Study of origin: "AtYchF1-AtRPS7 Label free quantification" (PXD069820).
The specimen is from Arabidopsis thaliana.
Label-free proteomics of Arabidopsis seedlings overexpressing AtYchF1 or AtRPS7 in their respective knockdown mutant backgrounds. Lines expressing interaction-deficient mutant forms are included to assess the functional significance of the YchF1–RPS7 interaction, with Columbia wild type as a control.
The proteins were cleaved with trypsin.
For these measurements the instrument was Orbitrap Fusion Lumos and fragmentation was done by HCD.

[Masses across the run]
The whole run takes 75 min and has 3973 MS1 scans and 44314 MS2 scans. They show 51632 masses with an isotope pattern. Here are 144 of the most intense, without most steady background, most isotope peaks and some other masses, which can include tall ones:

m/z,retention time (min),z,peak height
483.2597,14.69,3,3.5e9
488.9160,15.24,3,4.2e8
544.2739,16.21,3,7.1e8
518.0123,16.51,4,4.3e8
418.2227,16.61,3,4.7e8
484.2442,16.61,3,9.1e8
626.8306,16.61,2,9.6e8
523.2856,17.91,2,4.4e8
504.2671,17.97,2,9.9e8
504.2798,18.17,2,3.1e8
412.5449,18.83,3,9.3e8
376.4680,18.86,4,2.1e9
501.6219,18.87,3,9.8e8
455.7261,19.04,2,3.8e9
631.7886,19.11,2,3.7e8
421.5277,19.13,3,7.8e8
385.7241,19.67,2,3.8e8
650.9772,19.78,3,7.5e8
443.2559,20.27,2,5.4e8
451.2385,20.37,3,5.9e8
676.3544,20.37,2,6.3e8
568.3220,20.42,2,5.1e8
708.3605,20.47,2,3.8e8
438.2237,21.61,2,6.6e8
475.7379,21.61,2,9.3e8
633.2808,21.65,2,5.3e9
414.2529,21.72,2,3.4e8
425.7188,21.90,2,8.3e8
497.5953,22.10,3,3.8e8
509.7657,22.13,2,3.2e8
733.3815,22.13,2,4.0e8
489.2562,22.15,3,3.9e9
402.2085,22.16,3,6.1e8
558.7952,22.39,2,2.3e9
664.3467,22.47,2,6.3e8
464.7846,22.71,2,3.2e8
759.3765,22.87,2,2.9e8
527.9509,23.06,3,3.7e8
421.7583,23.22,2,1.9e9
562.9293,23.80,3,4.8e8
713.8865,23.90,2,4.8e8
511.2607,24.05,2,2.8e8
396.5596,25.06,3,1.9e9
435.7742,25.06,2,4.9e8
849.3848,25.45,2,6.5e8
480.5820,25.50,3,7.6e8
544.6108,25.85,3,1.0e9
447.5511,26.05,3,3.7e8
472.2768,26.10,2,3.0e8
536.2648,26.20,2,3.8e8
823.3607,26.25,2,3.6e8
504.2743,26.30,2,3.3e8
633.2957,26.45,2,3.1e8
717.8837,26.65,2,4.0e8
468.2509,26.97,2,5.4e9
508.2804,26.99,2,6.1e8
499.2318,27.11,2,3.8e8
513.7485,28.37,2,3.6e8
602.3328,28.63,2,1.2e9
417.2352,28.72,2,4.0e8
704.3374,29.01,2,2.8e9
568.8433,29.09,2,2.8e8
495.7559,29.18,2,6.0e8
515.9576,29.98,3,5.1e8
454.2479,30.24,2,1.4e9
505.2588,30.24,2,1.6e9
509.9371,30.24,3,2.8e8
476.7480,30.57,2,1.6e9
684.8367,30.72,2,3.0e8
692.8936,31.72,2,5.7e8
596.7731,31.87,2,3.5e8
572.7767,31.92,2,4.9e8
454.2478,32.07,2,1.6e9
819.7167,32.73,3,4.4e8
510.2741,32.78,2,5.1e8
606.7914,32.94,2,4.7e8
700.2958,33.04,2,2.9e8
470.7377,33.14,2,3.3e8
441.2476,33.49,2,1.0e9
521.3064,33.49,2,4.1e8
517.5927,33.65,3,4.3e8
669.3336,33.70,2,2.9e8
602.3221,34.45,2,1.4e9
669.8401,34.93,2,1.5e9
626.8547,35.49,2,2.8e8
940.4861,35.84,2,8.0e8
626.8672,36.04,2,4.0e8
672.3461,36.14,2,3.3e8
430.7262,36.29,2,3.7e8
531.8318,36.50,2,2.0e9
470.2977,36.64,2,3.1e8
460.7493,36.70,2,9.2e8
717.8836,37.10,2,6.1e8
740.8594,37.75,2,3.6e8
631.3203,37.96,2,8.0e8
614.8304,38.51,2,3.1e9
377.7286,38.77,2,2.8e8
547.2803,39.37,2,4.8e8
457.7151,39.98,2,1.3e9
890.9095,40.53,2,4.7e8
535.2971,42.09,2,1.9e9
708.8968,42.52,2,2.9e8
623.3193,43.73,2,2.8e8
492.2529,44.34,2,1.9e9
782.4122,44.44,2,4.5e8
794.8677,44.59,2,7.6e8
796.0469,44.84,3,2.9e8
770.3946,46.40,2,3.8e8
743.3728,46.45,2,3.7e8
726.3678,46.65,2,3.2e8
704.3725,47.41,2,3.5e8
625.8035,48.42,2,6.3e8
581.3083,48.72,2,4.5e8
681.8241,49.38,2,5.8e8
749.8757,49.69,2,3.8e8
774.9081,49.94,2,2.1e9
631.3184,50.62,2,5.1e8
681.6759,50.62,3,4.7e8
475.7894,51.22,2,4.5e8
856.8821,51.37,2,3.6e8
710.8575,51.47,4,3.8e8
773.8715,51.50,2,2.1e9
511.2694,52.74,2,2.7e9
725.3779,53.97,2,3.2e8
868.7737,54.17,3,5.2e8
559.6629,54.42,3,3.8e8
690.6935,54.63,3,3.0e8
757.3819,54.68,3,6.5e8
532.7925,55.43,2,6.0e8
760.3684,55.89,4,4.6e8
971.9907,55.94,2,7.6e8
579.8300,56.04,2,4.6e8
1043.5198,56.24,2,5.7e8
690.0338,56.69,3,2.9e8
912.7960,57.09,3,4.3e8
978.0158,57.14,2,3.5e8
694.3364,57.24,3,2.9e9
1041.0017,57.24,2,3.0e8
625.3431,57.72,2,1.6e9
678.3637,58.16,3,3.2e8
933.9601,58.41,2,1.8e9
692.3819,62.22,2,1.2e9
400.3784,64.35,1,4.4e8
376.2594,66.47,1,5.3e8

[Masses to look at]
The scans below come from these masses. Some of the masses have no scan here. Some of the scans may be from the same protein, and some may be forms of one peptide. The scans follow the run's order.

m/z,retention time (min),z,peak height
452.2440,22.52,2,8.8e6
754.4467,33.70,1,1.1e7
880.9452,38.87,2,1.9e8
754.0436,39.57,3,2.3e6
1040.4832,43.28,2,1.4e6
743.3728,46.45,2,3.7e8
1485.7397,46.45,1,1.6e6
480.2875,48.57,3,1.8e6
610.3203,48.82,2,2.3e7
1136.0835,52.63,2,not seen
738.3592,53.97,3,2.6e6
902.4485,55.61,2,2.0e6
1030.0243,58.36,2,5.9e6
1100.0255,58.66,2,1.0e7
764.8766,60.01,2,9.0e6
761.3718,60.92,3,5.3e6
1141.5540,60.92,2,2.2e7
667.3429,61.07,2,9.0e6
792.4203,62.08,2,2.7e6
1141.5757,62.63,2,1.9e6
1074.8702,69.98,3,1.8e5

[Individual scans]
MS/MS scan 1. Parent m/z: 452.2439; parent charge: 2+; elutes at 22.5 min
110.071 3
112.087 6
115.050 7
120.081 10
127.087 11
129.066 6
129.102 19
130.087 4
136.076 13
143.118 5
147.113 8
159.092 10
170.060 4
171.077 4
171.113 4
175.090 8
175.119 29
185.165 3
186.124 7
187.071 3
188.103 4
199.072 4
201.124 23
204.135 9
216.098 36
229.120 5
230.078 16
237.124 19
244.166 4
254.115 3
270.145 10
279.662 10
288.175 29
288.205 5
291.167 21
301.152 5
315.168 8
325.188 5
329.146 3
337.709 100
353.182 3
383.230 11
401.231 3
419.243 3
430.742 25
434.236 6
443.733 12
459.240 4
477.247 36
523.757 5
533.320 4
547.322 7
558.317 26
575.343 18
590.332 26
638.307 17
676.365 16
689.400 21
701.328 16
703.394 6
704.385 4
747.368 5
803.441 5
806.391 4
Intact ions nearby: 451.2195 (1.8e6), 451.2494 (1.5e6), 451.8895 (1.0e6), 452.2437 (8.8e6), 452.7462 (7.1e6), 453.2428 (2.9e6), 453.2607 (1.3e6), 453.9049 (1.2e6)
What each peak is:
mz,ion
175.119,y(1) +R
575.343,y(4) +PFR
288.175,y(4)^2+
337.709,y(5)^2+ +V
115.050,b(1) +(carb)-A
230.078,b(2) +D
329.146,b(3) +V
558.317,y(4)-NH3
279.662,y(4)-NH3^2+
301.152,a(3)
443.733,precursor-NH3^2+
401.231,int(PFR)
112.087,imm R-NH3
120.081,imm F
Putative peptide: (carb)-ADVPFRR (0.80)
Source protein: Photosystem II CP47 reaction center protein (psbB, P56777), if the peptide is right

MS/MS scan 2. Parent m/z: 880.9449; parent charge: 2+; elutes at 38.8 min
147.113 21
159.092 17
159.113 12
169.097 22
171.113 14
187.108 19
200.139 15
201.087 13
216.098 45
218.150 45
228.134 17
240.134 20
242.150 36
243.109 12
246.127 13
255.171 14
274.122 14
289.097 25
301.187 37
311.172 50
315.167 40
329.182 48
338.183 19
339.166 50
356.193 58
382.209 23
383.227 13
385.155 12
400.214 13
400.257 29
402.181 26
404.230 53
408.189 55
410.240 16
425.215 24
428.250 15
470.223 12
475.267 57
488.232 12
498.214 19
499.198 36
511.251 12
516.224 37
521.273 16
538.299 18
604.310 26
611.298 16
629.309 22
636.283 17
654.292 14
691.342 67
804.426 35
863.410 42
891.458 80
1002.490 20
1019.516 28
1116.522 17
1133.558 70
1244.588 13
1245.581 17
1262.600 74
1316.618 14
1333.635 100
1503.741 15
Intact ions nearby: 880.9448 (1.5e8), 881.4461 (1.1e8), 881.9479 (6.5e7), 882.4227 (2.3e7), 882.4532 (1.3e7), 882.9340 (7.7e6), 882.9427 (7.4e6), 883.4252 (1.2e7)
What each peak is:
mz,ion
147.113,y(1) +K
218.150,y(2) +A
404.230,y(3) +W
475.267,y(4) +A
604.310,y(5) +E
691.342,y(6) +S
804.426,y(7) +L
891.458,y(8) +S
1019.516,y(9) +Q
1133.558,y(10) +N
1262.600,y(11) +E
1333.635,y(12) +A
1503.741,y(14) +GL
187.108,b(2) +VS
315.167,b(4) +AG
428.250,b(5) +L
200.139,y(2)-H2O
1002.490,y(9)-NH3
1244.588,y(11)-H2O
1245.581,y(11)-NH3
1316.618,y(12)-NH3
169.097,b(2)-H2O
240.134,b(3)-H2O
410.240,b(5)-H2O
159.113,a(2)
400.257,a(5)
171.113,int(GL)
201.087,int(AE)
216.098,int(QS)
242.150,int(AGL)
243.109,int(NQ)
311.172,int(QSL-H2O)
329.182,int(QSL)
159.092,imm W
Putative peptide: VSAGLAENQSLSEAWAK (0.99)
Source protein: Photosystem II CP47 reaction center protein (psbB, P56777)

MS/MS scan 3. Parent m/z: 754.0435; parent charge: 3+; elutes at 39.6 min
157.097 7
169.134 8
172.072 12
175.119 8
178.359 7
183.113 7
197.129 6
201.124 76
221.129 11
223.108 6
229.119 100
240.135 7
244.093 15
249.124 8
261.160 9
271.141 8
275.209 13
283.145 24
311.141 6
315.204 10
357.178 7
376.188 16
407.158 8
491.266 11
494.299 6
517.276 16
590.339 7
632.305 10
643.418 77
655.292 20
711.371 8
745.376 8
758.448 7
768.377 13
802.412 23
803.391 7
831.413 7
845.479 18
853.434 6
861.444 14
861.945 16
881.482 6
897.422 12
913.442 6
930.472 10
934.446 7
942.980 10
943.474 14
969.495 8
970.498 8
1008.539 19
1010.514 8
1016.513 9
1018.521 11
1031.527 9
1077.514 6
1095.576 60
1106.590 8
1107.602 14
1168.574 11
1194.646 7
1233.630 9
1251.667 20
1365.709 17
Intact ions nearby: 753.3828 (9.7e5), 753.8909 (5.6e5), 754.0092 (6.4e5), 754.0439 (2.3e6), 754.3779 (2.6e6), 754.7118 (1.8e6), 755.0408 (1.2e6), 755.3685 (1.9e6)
What each peak is:
mz,ion
275.209,y(2) +KK
643.418,y(6)
758.448,y(7) +D
845.479,y(8) +S
1008.539,y(9) +Y
1095.576,y(10) +S
1194.646,y(11) +V
1251.667,y(12) +G
1365.709,y(13) +N
861.444,y(17)^2+
942.980,y(18)^2+ +Y
1016.513,y(19)^2+ +F
229.119,b(2) +VE
376.188,b(3) +F
201.124,a(2)
157.097,int(GV)
172.072,int(NG)
244.093,int(GGE)
271.141,int(NGV)
283.145,int(FY-CO)
311.141,int(FY)
357.178,int(ELN)
407.158,int(YGGE)
861.945,y(17)^2+ iso1
943.474,y(18)^2+ iso1
Putative peptide: VEFYGGELNGVSYSDPATVKK (0.99)
Source protein: Photosystem II CP47 reaction center protein (psbB, P56777)

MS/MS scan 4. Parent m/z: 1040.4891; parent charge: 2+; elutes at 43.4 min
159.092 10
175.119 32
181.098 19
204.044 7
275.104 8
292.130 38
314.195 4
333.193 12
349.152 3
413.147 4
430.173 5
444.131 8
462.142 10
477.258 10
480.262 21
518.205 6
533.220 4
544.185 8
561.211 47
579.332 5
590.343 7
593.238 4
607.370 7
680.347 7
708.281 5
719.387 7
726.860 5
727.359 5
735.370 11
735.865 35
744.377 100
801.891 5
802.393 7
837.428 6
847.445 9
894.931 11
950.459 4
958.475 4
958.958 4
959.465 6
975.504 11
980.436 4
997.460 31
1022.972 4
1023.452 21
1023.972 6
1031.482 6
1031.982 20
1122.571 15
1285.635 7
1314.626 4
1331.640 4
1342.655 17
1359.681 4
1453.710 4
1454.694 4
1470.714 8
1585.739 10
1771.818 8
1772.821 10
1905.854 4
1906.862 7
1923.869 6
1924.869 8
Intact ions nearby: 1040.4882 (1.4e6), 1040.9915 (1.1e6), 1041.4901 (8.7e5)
What each peak is:
mz,ion
175.119,y(1) +R
607.370,y(4) +IYR
1359.681,y(10)
680.347,y(10)^2+
744.377,y(11)^2+ +Q
801.891,y(12)^2+ +D
894.931,y(13)^2+ +W
958.958,y(14)^2+ +Q
292.130,b(2) +YQ
593.238,b(4) +WD
1905.854,b(14)
314.195,y(2)-NH3
477.258,y(3)-NH3
590.343,y(4)-NH3
719.387,y(5)-NH3
847.445,y(6)-NH3
975.504,y(7)-NH3
1122.571,y(8)-NH3
1285.635,y(9)-NH3
1342.655,y(10)-NH3
1470.714,y(11)-NH3
735.370,y(11)-H2O^2+
735.865,y(11)-NH3^2+
1585.739,y(12)-NH3
1771.818,y(13)-NH3
275.104,b(2)-NH3
1031.482,precursor-H2O^2+
1031.982,precursor-NH3^2+
349.152,int(QGY)
430.173,int(QWD)
159.092,imm W
802.393,y(12)^2+ iso1
959.465,y(14)^2+ iso1
1772.821,y(13)-NH3 iso1
1906.862,b(14) iso1
Putative peptide: YQWDQGYFQQEIYRR (0.99)
Source protein: Photosystem II CP47 reaction center protein (psbB, P56777)

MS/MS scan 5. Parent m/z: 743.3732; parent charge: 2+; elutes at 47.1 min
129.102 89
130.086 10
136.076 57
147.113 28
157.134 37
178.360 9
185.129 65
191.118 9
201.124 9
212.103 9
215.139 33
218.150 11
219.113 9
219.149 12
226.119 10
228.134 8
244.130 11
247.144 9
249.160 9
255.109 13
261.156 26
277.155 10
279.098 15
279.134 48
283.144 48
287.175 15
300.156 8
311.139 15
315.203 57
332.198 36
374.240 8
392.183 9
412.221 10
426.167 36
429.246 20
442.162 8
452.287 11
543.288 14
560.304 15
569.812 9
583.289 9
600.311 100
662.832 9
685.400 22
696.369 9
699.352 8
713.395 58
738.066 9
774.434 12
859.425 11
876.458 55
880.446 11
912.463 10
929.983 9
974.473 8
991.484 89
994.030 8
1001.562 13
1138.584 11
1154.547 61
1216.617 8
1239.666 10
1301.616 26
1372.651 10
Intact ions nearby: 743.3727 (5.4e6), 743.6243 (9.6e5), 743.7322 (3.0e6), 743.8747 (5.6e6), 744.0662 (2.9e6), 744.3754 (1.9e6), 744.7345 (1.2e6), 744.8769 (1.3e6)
What each peak is:
mz,ion
147.113,y(1) +K
218.150,y(2) +A
315.203,y(3) +P
429.246,y(4) +N
543.288,y(5) +N
600.311,y(6) +G
713.395,y(7) +I
876.458,y(8) +Y
991.484,y(9) +D
1154.547,y(10) +Y
1301.616,y(11) +F
1372.651,y(12) +A
185.129,b(2) +LA
332.198,b(3) +F
129.102,y(1)-H2O
130.086,y(1)-NH3
201.124,y(2)-NH3
412.221,y(4)-NH3
583.289,y(6)-NH3
696.369,y(7)-NH3
859.425,y(8)-NH3
157.134,a(2)
191.118,int(AF-CO)
212.103,int(NP)
219.113,int(AF)
249.160,int(YI-CO)
277.155,int(YI)
279.098,int(YD)
283.144,int(FY-CO)
311.139,int(FY)
392.183,int(DYI)
426.167,int(FYD)
442.162,int(YDY)
136.076,imm Y
Putative peptide: LAFYDYIGNNPAK (0.99)
Source protein: Photosystem II CP47 reaction center protein (psbB, P56777)
Likely co-fragmented peptide: EIKVDEYITHNLTLGEINK [z=3] - y(2) 261.156, y(3) 374.240, y(5) 560.304, y(7) 774.434, y(9) 1001.562, y(11) 1239.666

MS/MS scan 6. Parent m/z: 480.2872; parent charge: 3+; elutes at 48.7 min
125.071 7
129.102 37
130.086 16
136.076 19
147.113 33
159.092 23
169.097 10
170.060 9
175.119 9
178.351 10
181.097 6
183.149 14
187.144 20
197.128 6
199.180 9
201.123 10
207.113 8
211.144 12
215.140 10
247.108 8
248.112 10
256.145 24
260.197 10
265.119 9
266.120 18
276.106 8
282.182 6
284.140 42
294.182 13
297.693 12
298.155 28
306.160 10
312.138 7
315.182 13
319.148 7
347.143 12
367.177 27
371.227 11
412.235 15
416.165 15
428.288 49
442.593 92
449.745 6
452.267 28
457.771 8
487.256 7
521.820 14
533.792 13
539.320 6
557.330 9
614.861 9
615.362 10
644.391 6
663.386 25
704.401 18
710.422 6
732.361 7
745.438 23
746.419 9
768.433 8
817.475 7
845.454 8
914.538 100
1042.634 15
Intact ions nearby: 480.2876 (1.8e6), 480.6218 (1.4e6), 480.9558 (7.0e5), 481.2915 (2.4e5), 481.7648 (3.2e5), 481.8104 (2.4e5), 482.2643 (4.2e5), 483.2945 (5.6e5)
What each peak is:
mz,ion
147.113,y(1) +K
260.197,y(2) +I
428.288,y(4) +PA
557.330,y(5) +E
704.401,y(6) +F
817.475,y(7) +L
914.538,y(8) +P
457.771,y(8)^2+
1042.634,y(9) +K
521.820,y(9)^2+
614.861,y(10)^2+ +W
663.386,y(11)^2+ +P
442.593,y(11)^3+
211.144,b(2) +LP
129.102,y(1)-H2O
130.086,y(1)-NH3
539.320,y(5)-H2O
183.149,a(2)
282.182,int(PAI)
412.235,int(PWK)
487.256,int(PLFE)
159.092,imm W
615.362,y(10)^2+ iso1
Putative peptide: LPWKPLFEPAIK (0.99)
Source protein: Glutathione hydrolase 3 (GGT3, Q9M0G0)

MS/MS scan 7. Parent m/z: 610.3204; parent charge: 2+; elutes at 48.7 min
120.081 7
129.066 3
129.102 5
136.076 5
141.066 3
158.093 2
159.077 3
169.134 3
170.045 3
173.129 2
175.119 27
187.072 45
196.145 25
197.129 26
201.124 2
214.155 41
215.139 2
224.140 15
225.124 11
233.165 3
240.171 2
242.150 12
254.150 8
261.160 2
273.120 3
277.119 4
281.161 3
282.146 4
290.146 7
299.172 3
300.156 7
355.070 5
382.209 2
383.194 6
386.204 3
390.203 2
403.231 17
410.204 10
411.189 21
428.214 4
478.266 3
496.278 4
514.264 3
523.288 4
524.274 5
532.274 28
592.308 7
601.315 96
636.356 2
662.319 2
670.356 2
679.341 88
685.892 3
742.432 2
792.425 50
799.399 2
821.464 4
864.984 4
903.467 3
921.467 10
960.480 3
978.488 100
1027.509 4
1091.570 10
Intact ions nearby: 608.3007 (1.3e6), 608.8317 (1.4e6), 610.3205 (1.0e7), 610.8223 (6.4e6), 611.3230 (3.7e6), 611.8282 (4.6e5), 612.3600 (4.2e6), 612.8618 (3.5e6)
What each peak is:
mz,ion
175.119,y(1) +R
290.146,y(2) +D
403.231,y(3) +L
532.274,y(4) +E
679.341,y(5) +F
792.425,y(6) +I
921.467,y(7) +E
978.488,y(8) +G
1091.570,y(9) +L
242.150,b(2) +QL
299.172,b(3) +G
428.214,b(4) +E
158.093,y(1)-NH3
273.120,y(2)-NH3
386.204,y(3)-NH3
514.264,y(4)-H2O
662.319,y(5)-NH3
960.480,y(8)-H2O
224.140,b(2)-H2O
225.124,b(2)-NH3
281.161,b(3)-H2O
282.146,b(3)-NH3
410.204,b(4)-H2O
411.189,b(4)-NH3
523.288,b(5)-H2O
524.274,b(5)-NH3
670.356,b(6)-H2O
799.399,b(7)-H2O
1027.509,b(9)-H2O
214.155,a(2)
601.315,precursor-H2O^2+
159.077,int(GE-CO)
187.072,int(GE)
233.165,int(IF-CO)
261.160,int(IF)
277.119,int(FE)
300.156,int(LGE)
390.203,int(EIF)
120.081,imm F
Putative peptide: QLGEIFELDR (0.99)
Source protein: Photosystem II CP47 reaction center protein (psbB, P56777)

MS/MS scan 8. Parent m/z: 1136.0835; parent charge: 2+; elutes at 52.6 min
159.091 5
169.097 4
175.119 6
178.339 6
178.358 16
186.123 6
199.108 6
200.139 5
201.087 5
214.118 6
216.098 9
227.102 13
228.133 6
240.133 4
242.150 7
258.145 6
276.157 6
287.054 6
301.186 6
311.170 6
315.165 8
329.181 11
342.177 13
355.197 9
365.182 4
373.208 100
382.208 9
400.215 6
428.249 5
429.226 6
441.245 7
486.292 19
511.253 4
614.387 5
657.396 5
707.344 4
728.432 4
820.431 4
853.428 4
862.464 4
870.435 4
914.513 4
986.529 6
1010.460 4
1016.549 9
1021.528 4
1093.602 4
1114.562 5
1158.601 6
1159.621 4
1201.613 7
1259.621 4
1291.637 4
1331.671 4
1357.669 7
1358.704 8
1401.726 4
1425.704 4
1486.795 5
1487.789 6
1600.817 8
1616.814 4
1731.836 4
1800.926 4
Relative to scan 2, the neutral mass is about 510.28 Da heavier. Shared peaks include that scan's b(4) and b(5). Shifted by that mass: that scan's y(1) to 657.396 (y(5) here), y(2) to 728.432 (y(6) here), y(3) to 914.513 (y(7) here), y(6) to 1201.613 (y(10) here), y(8) to 1401.726 (y(12) here).
What each peak is:
mz,ion
276.157,y(2) +EK
373.208,y(3) +P
486.292,y(4) +I
657.396,y(5) +K(carb)
728.432,y(6) +A
914.513,y(7) +W
1201.613,y(10) +SEA
1401.726,y(12) +SL
258.145,b(3) +VSA
315.165,b(4) +G
428.249,b(5) +L
870.435,b(9)
1357.669,b(14)
355.197,y(3)-H2O
169.097,b(2)-H2O
240.133,b(3)-H2O
199.108,int(PE-CO)
201.087,int(AE)
216.098,int(QS)
227.102,int(PE)
242.150,int(AGL)
311.170,int(QSL-H2O)
329.181,int(QSL)
429.226,int(WAK(carb))
159.091,imm W
Putative peptide: VSAGLAENQSLSEAWAK(carb)IPEK (0.90)
Source protein: Photosystem II CP47 reaction center protein (psbB, P56777)

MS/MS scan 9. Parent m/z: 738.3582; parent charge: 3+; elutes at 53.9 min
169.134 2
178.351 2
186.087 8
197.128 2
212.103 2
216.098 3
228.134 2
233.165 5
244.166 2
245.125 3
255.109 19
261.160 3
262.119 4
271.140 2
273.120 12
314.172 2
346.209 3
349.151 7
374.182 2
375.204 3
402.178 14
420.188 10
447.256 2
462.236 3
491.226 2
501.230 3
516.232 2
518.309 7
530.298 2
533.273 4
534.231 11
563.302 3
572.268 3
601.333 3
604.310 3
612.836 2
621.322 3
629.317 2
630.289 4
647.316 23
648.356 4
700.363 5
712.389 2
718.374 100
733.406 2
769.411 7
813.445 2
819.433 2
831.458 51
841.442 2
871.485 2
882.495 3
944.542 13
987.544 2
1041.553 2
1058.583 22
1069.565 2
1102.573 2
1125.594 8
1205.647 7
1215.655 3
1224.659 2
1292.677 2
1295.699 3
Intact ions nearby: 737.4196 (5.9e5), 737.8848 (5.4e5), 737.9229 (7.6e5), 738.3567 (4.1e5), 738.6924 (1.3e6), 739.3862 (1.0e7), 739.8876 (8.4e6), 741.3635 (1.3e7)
What each peak is:
mz,ion
518.309,y(4)
712.389,y(5) +H(cam)
769.411,y(6) +G
882.495,y(7) +L
1125.594,y(9) +GW
563.302,y(9)^2+
1224.659,y(10) +V
612.836,y(10)^2+
1295.699,y(11) +A
648.356,y(11)^2+
733.406,y(13)^2+ +GI
819.433,y(15)^2+ +GD
216.098,b(3) +AGS
Putative peptide: AGSMDNGDGIAVGWLGH(cam)PVFR (0.40)
Source protein: Photosystem II CP47 reaction center protein (psbB, P56777), if the peptide is right

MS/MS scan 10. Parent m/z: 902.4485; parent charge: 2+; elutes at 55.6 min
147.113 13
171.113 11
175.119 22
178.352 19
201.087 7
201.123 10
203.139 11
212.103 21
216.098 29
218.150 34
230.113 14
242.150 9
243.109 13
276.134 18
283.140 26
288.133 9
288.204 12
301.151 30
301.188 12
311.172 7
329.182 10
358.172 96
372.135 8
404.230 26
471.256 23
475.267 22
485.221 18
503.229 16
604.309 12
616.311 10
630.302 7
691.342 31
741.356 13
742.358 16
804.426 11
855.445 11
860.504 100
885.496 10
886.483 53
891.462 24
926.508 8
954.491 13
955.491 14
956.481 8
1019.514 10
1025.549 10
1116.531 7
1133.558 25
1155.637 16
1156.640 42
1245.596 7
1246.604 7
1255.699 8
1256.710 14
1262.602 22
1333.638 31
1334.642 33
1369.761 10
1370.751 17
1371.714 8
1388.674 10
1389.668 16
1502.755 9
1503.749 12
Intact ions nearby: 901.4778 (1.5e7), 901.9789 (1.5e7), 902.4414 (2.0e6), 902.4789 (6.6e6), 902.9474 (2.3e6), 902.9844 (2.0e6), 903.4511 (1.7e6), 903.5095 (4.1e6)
Compared with scan 2, this peptide measures about 43.01 Da heavier. Shared peaks include that scan's y(6), y(7), y(8), y(9), y(10), y(11), y(12) and y(14). Shifted by that mass: that scan's b(2) to 230.113, b(4) to 358.172, b(5) to 471.256.
What each peak is:
mz,ion
147.113,y(1) +K
218.150,y(2) +A
404.230,y(3) +W
475.267,y(4) +A
604.309,y(5) +E
691.342,y(6) +S
804.426,y(7) +L
891.462,y(8) +S
1019.514,y(9) +Q
1133.558,y(10) +N
1262.602,y(11) +E
1333.638,y(12) +A
1503.749,y(14) +GL
230.113,b(2) +(carb)-VS
301.151,b(3) +A
358.172,b(4) +G
471.256,b(5) +L
201.123,y(2)-NH3
1116.531,y(10)-NH3
212.103,b(2)-H2O
283.140,b(3)-H2O
171.113,int(GL)
201.087,int(AE)
216.098,int(QS)
242.150,int(AGL)
243.109,int(NQ)
311.172,int(QSL-H2O)
329.182,int(QSL)
1334.642,y(12) iso1
Putative peptide: (carb)-VSAGLAENQSLSEAWAK (0.90)
Source protein: Photosystem II CP47 reaction center protein (psbB, P56777)

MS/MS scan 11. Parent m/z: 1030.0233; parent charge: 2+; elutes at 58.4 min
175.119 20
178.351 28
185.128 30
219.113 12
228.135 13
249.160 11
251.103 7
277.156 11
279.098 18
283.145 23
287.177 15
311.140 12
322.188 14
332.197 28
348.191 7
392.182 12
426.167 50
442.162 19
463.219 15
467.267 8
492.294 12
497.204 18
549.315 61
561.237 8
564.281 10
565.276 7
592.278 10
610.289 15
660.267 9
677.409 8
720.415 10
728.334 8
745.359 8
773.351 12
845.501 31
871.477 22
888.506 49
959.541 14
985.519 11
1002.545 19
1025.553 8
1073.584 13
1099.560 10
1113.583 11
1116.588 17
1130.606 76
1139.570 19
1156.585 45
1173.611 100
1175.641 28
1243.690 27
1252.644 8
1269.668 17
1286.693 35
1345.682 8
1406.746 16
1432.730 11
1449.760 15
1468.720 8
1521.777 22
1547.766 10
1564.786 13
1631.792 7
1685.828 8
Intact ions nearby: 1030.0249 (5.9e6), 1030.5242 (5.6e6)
Compared with scan 5, the neutral mass is about 573.30 Da heavier. Shared peaks include scan 5's b(2) and b(3). Shifted by that mass: that scan's y(1) to 720.415 (y(6) here), y(3) to 888.506 (y(8) here), y(4) to 1002.545 (y(9) here), y(5) to 1116.588 (y(10) here), y(6) to 1173.611 (y(11) here).
What each peak is:
mz,ion
175.119,y(1) +R
322.188,y(2) +F
492.294,y(4) +GL
549.315,y(5) +G
720.415,y(6) +K(carb)
888.506,y(8) +PA
1002.545,y(9) +N
1116.588,y(10) +N
1173.611,y(11) +G
1286.693,y(12) +I
1449.760,y(13) +Y
1564.786,y(14) +D
185.128,b(2) +LA
332.197,b(3) +F
610.289,b(5) +YD
773.351,b(6) +Y
871.477,y(8)-NH3
985.519,y(9)-NH3
1099.560,y(10)-NH3
1156.585,y(11)-NH3
1269.668,y(12)-NH3
1432.730,y(13)-NH3
1547.766,y(14)-NH3
592.278,b(5)-H2O
745.359,a(6)
219.113,int(AF)
228.135,int(GGL)
249.160,int(YI-CO)
251.103,int(YD-CO)
277.156,int(YI)
279.098,int(YD)
283.145,int(FY-CO)
311.140,int(FY)
392.182,int(DYI)
426.167,int(FYD)
442.162,int(YDY)
497.204,int(AFYD)
Putative peptide: LAFYDYIGNNPAK(carb)GGLFR (0.90)
Source protein: Photosystem II CP47 reaction center protein (psbB, P56777)

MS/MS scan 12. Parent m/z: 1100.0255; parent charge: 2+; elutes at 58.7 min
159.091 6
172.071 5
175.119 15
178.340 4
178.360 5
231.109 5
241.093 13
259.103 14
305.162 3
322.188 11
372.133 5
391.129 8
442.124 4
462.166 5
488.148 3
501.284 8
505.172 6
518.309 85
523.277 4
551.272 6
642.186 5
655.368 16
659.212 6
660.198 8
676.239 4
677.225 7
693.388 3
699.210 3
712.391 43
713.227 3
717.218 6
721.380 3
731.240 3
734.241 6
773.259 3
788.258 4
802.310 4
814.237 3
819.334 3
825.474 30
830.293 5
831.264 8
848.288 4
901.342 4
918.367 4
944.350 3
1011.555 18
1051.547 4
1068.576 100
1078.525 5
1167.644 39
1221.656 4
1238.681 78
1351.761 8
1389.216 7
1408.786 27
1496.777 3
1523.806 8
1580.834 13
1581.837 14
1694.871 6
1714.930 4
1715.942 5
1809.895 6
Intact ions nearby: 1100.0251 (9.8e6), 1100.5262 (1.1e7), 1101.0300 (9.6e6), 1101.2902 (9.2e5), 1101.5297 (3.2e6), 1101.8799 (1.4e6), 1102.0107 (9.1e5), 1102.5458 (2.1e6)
What each peak is:
mz,ion
175.119,y(1) +R
322.188,y(2) +F
518.309,y(4) +PV
655.368,y(5) +H
712.391,y(6) +G
825.474,y(7) +L
1011.555,y(8) +W
1068.576,y(9) +G
1167.644,y(10) +V
1238.681,y(11) +A
1351.761,y(12) +I
1408.786,y(13) +G
1523.806,y(14) +D
1580.834,y(15) +G
1694.871,y(16) +N
1809.895,y(17) +D
172.071,b(2) +(carb)-AG
259.103,b(3) +S
505.172,b(5) +MD
676.239,b(7) +NG
848.288,b(9) +DG
305.162,y(2)-NH3
501.284,y(4)-NH3
1051.547,y(9)-NH3
1221.656,y(11)-NH3
241.093,b(3)-H2O
372.133,b(4)-H2O
659.212,b(7)-NH3
773.259,b(8)-H2O
831.264,b(9)-NH3
944.350,b(10)-NH3
231.109,a(3)
391.129,int(GSMD)
159.091,imm W
1581.837,y(15) iso1
Putative peptide: (carb)-AGSMDNGDGIAVGWLGHPVFR (0.70)
Source protein: Photosystem II CP47 reaction center protein (psbB, P56777), if the peptide is right

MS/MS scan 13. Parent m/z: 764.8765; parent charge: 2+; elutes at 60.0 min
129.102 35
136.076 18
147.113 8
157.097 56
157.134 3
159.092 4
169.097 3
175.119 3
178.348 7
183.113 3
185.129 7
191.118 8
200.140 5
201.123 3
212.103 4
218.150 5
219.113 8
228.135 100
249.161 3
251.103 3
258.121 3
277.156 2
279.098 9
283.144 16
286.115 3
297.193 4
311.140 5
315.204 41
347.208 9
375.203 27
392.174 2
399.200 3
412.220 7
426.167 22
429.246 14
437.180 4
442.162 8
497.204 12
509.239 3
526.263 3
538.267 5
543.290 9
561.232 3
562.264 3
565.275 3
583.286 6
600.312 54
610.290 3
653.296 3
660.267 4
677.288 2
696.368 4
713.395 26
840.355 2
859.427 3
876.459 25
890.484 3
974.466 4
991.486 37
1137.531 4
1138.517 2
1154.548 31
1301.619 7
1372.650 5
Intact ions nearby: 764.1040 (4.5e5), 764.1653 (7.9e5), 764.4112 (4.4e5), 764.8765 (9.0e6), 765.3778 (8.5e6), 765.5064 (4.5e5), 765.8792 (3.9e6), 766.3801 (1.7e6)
Against scan 5, the neutral mass is about 43.01 Da heavier. Recurring here: scan 5's y(5), y(6), y(7), y(8), y(9), y(10), y(11) and y(12). Moved by the same mass: that scan's b(2) to 228.135, b(3) to 375.203.
What each peak is:
mz,ion
147.113,y(1) +K
218.150,y(2) +A
315.204,y(3) +P
429.246,y(4) +N
543.290,y(5) +N
600.312,y(6) +G
713.395,y(7) +I
876.459,y(8) +Y
991.486,y(9) +D
1154.548,y(10) +Y
1301.619,y(11) +F
1372.650,y(12) +A
157.097,b(1) +(carb)-L
228.135,b(2) +A
375.203,b(3) +F
538.267,b(4) +Y
653.296,b(5) +D
201.123,y(2)-NH3
297.193,y(3)-H2O
412.220,y(4)-NH3
526.263,y(5)-NH3
583.286,y(6)-NH3
696.368,y(7)-NH3
859.427,y(8)-NH3
974.466,y(9)-NH3
1137.531,y(10)-NH3
129.102,a(1)
200.140,a(2)
347.208,a(3)
169.097,int(PA)
191.118,int(AF-CO)
212.103,int(NP)
219.113,int(AF)
249.161,int(YI-CO)
251.103,int(YD-CO)
277.156,int(YI)
279.098,int(YD)
283.144,int(FY-CO)
286.115,int(GNN)
311.140,int(FY)
399.200,int(IGNN)
426.167,int(FYD)
442.162,int(YDY)
497.204,int(AFYD)
136.076,imm Y
Putative peptide: (carb)-LAFYDYIGNNPAK (0.90)
Source protein: Photosystem II CP47 reaction center protein (psbB, P56777)

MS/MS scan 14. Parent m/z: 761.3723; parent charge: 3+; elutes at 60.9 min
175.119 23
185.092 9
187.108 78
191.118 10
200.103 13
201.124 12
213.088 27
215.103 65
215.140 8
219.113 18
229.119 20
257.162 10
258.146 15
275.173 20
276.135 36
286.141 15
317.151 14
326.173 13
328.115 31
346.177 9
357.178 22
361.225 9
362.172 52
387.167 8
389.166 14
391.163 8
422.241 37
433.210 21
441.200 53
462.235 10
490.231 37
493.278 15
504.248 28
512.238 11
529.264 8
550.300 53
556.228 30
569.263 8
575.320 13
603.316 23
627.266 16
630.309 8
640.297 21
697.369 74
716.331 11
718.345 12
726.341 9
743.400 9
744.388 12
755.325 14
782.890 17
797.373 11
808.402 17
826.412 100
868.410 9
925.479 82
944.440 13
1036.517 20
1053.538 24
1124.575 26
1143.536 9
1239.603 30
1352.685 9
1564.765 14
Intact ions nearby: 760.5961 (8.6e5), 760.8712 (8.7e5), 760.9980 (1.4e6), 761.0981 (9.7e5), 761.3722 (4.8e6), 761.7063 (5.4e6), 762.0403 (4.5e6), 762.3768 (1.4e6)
What each peak is:
mz,ion
275.173,y(2) +QK
422.241,y(3) +F
493.278,y(4) +A
550.300,y(5) +G
697.369,y(6) +F
826.412,y(7) +E
925.479,y(8) +V
1053.538,y(9) +Q
1124.575,y(10) +A
1239.603,y(11) +D
1352.685,y(12) +L
1564.765,y(14) +PD
782.890,y(14)^2+
215.103,b(2) +DV
362.172,b(3) +F
433.210,b(4) +A
490.231,b(5) +G
603.316,b(6) +I
718.345,b(7) +D
257.162,y(2)-H2O
258.146,y(2)-NH3
808.402,y(7)-H2O
1036.517,y(9)-NH3
187.108,a(2)
462.235,a(5)
575.320,a(6)
185.092,int(DP-CO)
191.118,int(FA-CO)
200.103,int(AQ)
201.124,int(ID-CO)
213.088,int(DP)
219.113,int(FA)
229.119,int(ID)
276.135,int(FQ)
286.141,int(GID)
326.173,int(IDP)
328.115,int(DPD)
357.178,int(QVE)
441.200,int(IDPD)
504.248,int(QVEF)
512.238,int(PDLDA)
640.297,int(PDLDAQ)
Putative peptide: DVFAGIDPDLDAQVEFGAFQK (0.99)
Source protein: Photosystem II CP47 reaction center protein (psbB, P56777)

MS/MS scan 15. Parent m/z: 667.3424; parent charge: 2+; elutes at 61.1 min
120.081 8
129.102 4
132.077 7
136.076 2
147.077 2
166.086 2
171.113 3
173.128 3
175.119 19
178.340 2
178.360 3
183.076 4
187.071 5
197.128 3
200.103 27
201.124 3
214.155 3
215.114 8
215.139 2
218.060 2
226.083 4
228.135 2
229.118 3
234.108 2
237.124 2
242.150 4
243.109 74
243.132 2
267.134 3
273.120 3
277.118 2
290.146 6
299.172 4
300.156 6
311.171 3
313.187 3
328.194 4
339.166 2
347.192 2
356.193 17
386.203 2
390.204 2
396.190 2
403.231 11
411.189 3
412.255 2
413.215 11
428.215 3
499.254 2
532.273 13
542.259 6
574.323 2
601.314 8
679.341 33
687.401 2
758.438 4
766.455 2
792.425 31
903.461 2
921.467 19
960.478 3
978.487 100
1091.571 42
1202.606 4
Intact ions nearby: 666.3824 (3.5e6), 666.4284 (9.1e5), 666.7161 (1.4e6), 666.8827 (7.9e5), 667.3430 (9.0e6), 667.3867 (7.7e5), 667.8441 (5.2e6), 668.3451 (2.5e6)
Against scan 7, the neutral mass is about 114.04 Da heavier. Recurring here: scan 7's y(2), y(3), y(4), y(5), y(6), y(7), y(8) and y(9). Shifted by that mass: that scan's b(2) to 356.193 (b(3) here), b(3) to 413.215 (b(4) here), b(4) to 542.259 (b(5) here).
What each peak is:
mz,ion
175.119,y(1) +R
290.146,y(2) +D
403.231,y(3) +L
532.273,y(4) +E
679.341,y(5) +F
792.425,y(6) +I
921.467,y(7) +E
978.487,y(8) +G
1091.571,y(9) +L
243.109,b(2) +(carb)-AQ
356.193,b(3) +L
413.215,b(4) +G
542.259,b(5) +E
273.120,y(2)-NH3
386.203,y(3)-NH3
903.461,y(7)-H2O
960.478,y(8)-H2O
1202.606,y(10)-NH3
601.314,y(10)-H2O^2+
226.083,b(2)-NH3
339.166,b(3)-NH3
396.190,b(4)-NH3
215.114,a(2)
328.194,a(3)
171.113,int(LG)
187.071,int(GE)
201.124,int(LD-CO)
214.155,int(QL-CO)
215.139,int(EI-CO)
229.118,int(LD)
242.150,int(QL)
243.132,int(EI)
277.118,int(FE)
299.172,int(QLG)
300.156,int(LGE)
390.204,int(EIF)
428.215,int(QLGE)
120.081,imm F
Putative peptide: (carb)-AQLGEIFELDR (0.85)
Source protein: Photosystem II CP47 reaction center protein (psbB, P56777)

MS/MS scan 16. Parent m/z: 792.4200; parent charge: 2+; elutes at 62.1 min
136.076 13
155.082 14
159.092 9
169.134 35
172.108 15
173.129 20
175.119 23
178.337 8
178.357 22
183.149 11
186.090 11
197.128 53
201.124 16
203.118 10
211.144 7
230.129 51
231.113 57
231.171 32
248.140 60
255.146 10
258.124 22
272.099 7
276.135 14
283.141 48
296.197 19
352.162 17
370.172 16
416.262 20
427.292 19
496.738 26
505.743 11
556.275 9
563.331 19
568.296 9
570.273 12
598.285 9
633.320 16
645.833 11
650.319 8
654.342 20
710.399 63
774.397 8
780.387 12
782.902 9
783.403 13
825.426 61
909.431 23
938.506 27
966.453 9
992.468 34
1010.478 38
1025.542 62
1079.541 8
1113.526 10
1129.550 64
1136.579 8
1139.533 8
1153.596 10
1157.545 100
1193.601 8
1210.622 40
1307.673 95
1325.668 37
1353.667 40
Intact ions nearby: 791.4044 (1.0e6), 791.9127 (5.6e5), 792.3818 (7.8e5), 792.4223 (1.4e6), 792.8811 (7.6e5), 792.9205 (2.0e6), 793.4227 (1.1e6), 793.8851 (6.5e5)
What each peak is:
mz,ion
231.171,y(2) +VL
427.292,y(4) +PV
633.320,b(5)
780.387,b(6) +F
909.431,b(7) +E
1010.478,b(8) +T
505.743,b(8)^2+
1157.545,b(9) +F
1353.667,b(11) +PV
992.468,b(8)-H2O
496.738,b(8)-H2O^2+
1139.533,b(9)-H2O
570.273,b(9)-H2O^2+
1129.550,a(9)
1325.668,a(11)
296.197,int(PVV)
Putative peptide: RMPTFFETFPVVL (0.99)
Source protein: Photosystem II CP47 reaction center protein (psbB, P56777)

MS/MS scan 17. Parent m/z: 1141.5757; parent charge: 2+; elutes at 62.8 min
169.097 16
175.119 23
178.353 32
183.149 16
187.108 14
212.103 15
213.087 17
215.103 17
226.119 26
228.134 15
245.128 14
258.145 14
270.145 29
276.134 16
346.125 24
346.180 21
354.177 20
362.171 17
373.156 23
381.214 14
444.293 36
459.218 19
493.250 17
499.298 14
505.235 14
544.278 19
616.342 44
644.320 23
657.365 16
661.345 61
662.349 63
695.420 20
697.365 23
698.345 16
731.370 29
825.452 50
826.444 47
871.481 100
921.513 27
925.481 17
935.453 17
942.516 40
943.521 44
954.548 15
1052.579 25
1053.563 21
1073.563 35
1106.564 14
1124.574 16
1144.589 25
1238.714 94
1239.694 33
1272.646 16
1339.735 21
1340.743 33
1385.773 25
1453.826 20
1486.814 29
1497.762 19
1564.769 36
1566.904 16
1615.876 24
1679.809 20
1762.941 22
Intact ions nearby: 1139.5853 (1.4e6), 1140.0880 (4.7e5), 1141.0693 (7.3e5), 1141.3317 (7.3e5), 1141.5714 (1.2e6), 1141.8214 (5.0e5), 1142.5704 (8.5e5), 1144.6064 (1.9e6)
What each peak is:
mz,ion
175.119,y(1) +R
444.293,y(4) +GIV
616.342,y(6) +GD
731.370,y(7) +D
943.521,y(9) +LV
1238.714,y(12) +PVV
1385.773,y(13) +F
1486.814,y(14) +T
1615.876,y(15) +E
1762.941,y(16) +F
373.156,b(3) +(carb)-MPT
346.180,int(PTF)
Putative peptide: (carb)-MPTFFETFPVVLVDGDGIVR (0.75)
Source protein: Photosystem II CP47 reaction center protein (psbB, P56777), if the peptide is right

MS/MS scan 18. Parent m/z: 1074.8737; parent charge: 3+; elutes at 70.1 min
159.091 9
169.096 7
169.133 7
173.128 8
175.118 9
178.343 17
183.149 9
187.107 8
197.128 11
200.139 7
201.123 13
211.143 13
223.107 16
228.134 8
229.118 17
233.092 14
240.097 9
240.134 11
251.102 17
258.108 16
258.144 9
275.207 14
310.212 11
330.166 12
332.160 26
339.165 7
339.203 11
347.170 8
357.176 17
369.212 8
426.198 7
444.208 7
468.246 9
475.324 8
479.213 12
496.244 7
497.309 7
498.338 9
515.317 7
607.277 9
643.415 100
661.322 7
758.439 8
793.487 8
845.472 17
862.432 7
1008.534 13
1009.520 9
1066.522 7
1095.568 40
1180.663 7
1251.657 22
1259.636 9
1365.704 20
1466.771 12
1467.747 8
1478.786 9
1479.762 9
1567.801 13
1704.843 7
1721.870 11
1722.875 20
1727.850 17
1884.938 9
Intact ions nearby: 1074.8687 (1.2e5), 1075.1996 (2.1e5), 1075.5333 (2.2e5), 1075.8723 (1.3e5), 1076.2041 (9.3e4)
Relative to scan 3, this peptide measures about 962.49 Da heavier. Recurring here: that scan's y(2), y(6), y(7), y(8), y(9), y(10), y(12) and y(13).
What each peak is:
mz,ion
275.207,y(2) +KK
475.324,y(4) +TV
643.415,y(6) +PA
758.439,y(7) +D
845.472,y(8) +S
1008.534,y(9) +Y
1095.568,y(10) +S
1251.657,y(12) +GV
1365.704,y(13) +N
1478.786,y(14) +L
1721.870,y(17) +GGE
1884.938,y(18) +Y
251.102,b(2) +YS
479.213,b(4) +VE
607.277,b(5) +Q
862.432,b(8) +VGV
1704.843,y(17)-NH3
233.092,b(2)-H2O
332.160,b(3)-H2O
223.107,a(2)
169.096,int(PA)
173.128,int(VT-CO)
187.107,int(SV)
200.139,int(QV-CO)
201.123,int(VT)
228.134,int(QV)
229.118,int(VE)
240.097,int(EQ-H2O)
240.134,int(GVT-H2O)
258.108,int(EQ)
258.144,int(GVT)
330.166,int(TVE)
339.165,int(VEQ-H2O)
357.176,int(VEQ)
369.212,int(PATV)
444.208,int(SVEQ)
497.309,int(PATVK)
1722.875,y(17) iso1
Putative peptide: YSVEQVGVTVEFYGGELNGVSYSDPATVKK (0.90)
Source protein: Photosystem II CP47 reaction center protein (psbB, P56777)

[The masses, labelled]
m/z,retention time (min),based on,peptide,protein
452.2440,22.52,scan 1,(carb)-ADVPFRR (uncertain),"psbB, if the peptide is right"
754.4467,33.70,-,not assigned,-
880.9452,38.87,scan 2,VSAGLAENQSLSEAWAK,psbB
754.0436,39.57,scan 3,VEFYGGELNGVSYSDPATVKK,psbB
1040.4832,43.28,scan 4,YQWDQGYFQQEIYRR,psbB
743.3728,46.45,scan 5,LAFYDYIGNNPAK,psbB
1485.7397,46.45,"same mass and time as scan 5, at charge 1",LAFYDYIGNNPAK,psbB
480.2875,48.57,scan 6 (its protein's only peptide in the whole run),LPWKPLFEPAIK,GGT3 (rests on one peptide)
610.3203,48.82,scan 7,QLGEIFELDR,psbB
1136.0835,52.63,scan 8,VSAGLAENQSLSEAWAK(carb)IPEK,psbB
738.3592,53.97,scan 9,AGSMDNGDGIAVGWLGH(cam)PVFR (only a guess),"psbB, if the peptide is right"
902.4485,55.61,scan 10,(carb)-VSAGLAENQSLSEAWAK,psbB
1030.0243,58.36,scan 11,LAFYDYIGNNPAK(carb)GGLFR,psbB
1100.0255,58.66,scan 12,(carb)-AGSMDNGDGIAVGWLGHPVFR (uncertain),"psbB, if the peptide is right"
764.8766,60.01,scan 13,(carb)-LAFYDYIGNNPAK,psbB
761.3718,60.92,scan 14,DVFAGIDPDLDAQVEFGAFQK,psbB
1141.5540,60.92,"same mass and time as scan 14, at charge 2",DVFAGIDPDLDAQVEFGAFQK,psbB
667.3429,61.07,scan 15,(carb)-AQLGEIFELDR,psbB
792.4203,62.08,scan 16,RMPTFFETFPVVL,psbB
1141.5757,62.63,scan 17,(carb)-MPTFFETFPVVLVDGDGIVR (uncertain),"psbB, if the peptide is right"
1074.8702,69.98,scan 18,YSVEQVGVTVEFYGGELNGVSYSDPATVKK,psbB

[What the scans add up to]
- Scans 2, 3, 4, 5, 7, 8, 10, 11, 13, 14, 15, 16 and 18: 11 peptides of Photosystem II CP47 reaction center protein (psbB, P56777). These scans cover residues 273-326, 358-370, 390-419, 424-434 and 477-497 of its 508 residues. Scans 1, 9, 12 and 17 may belong here too.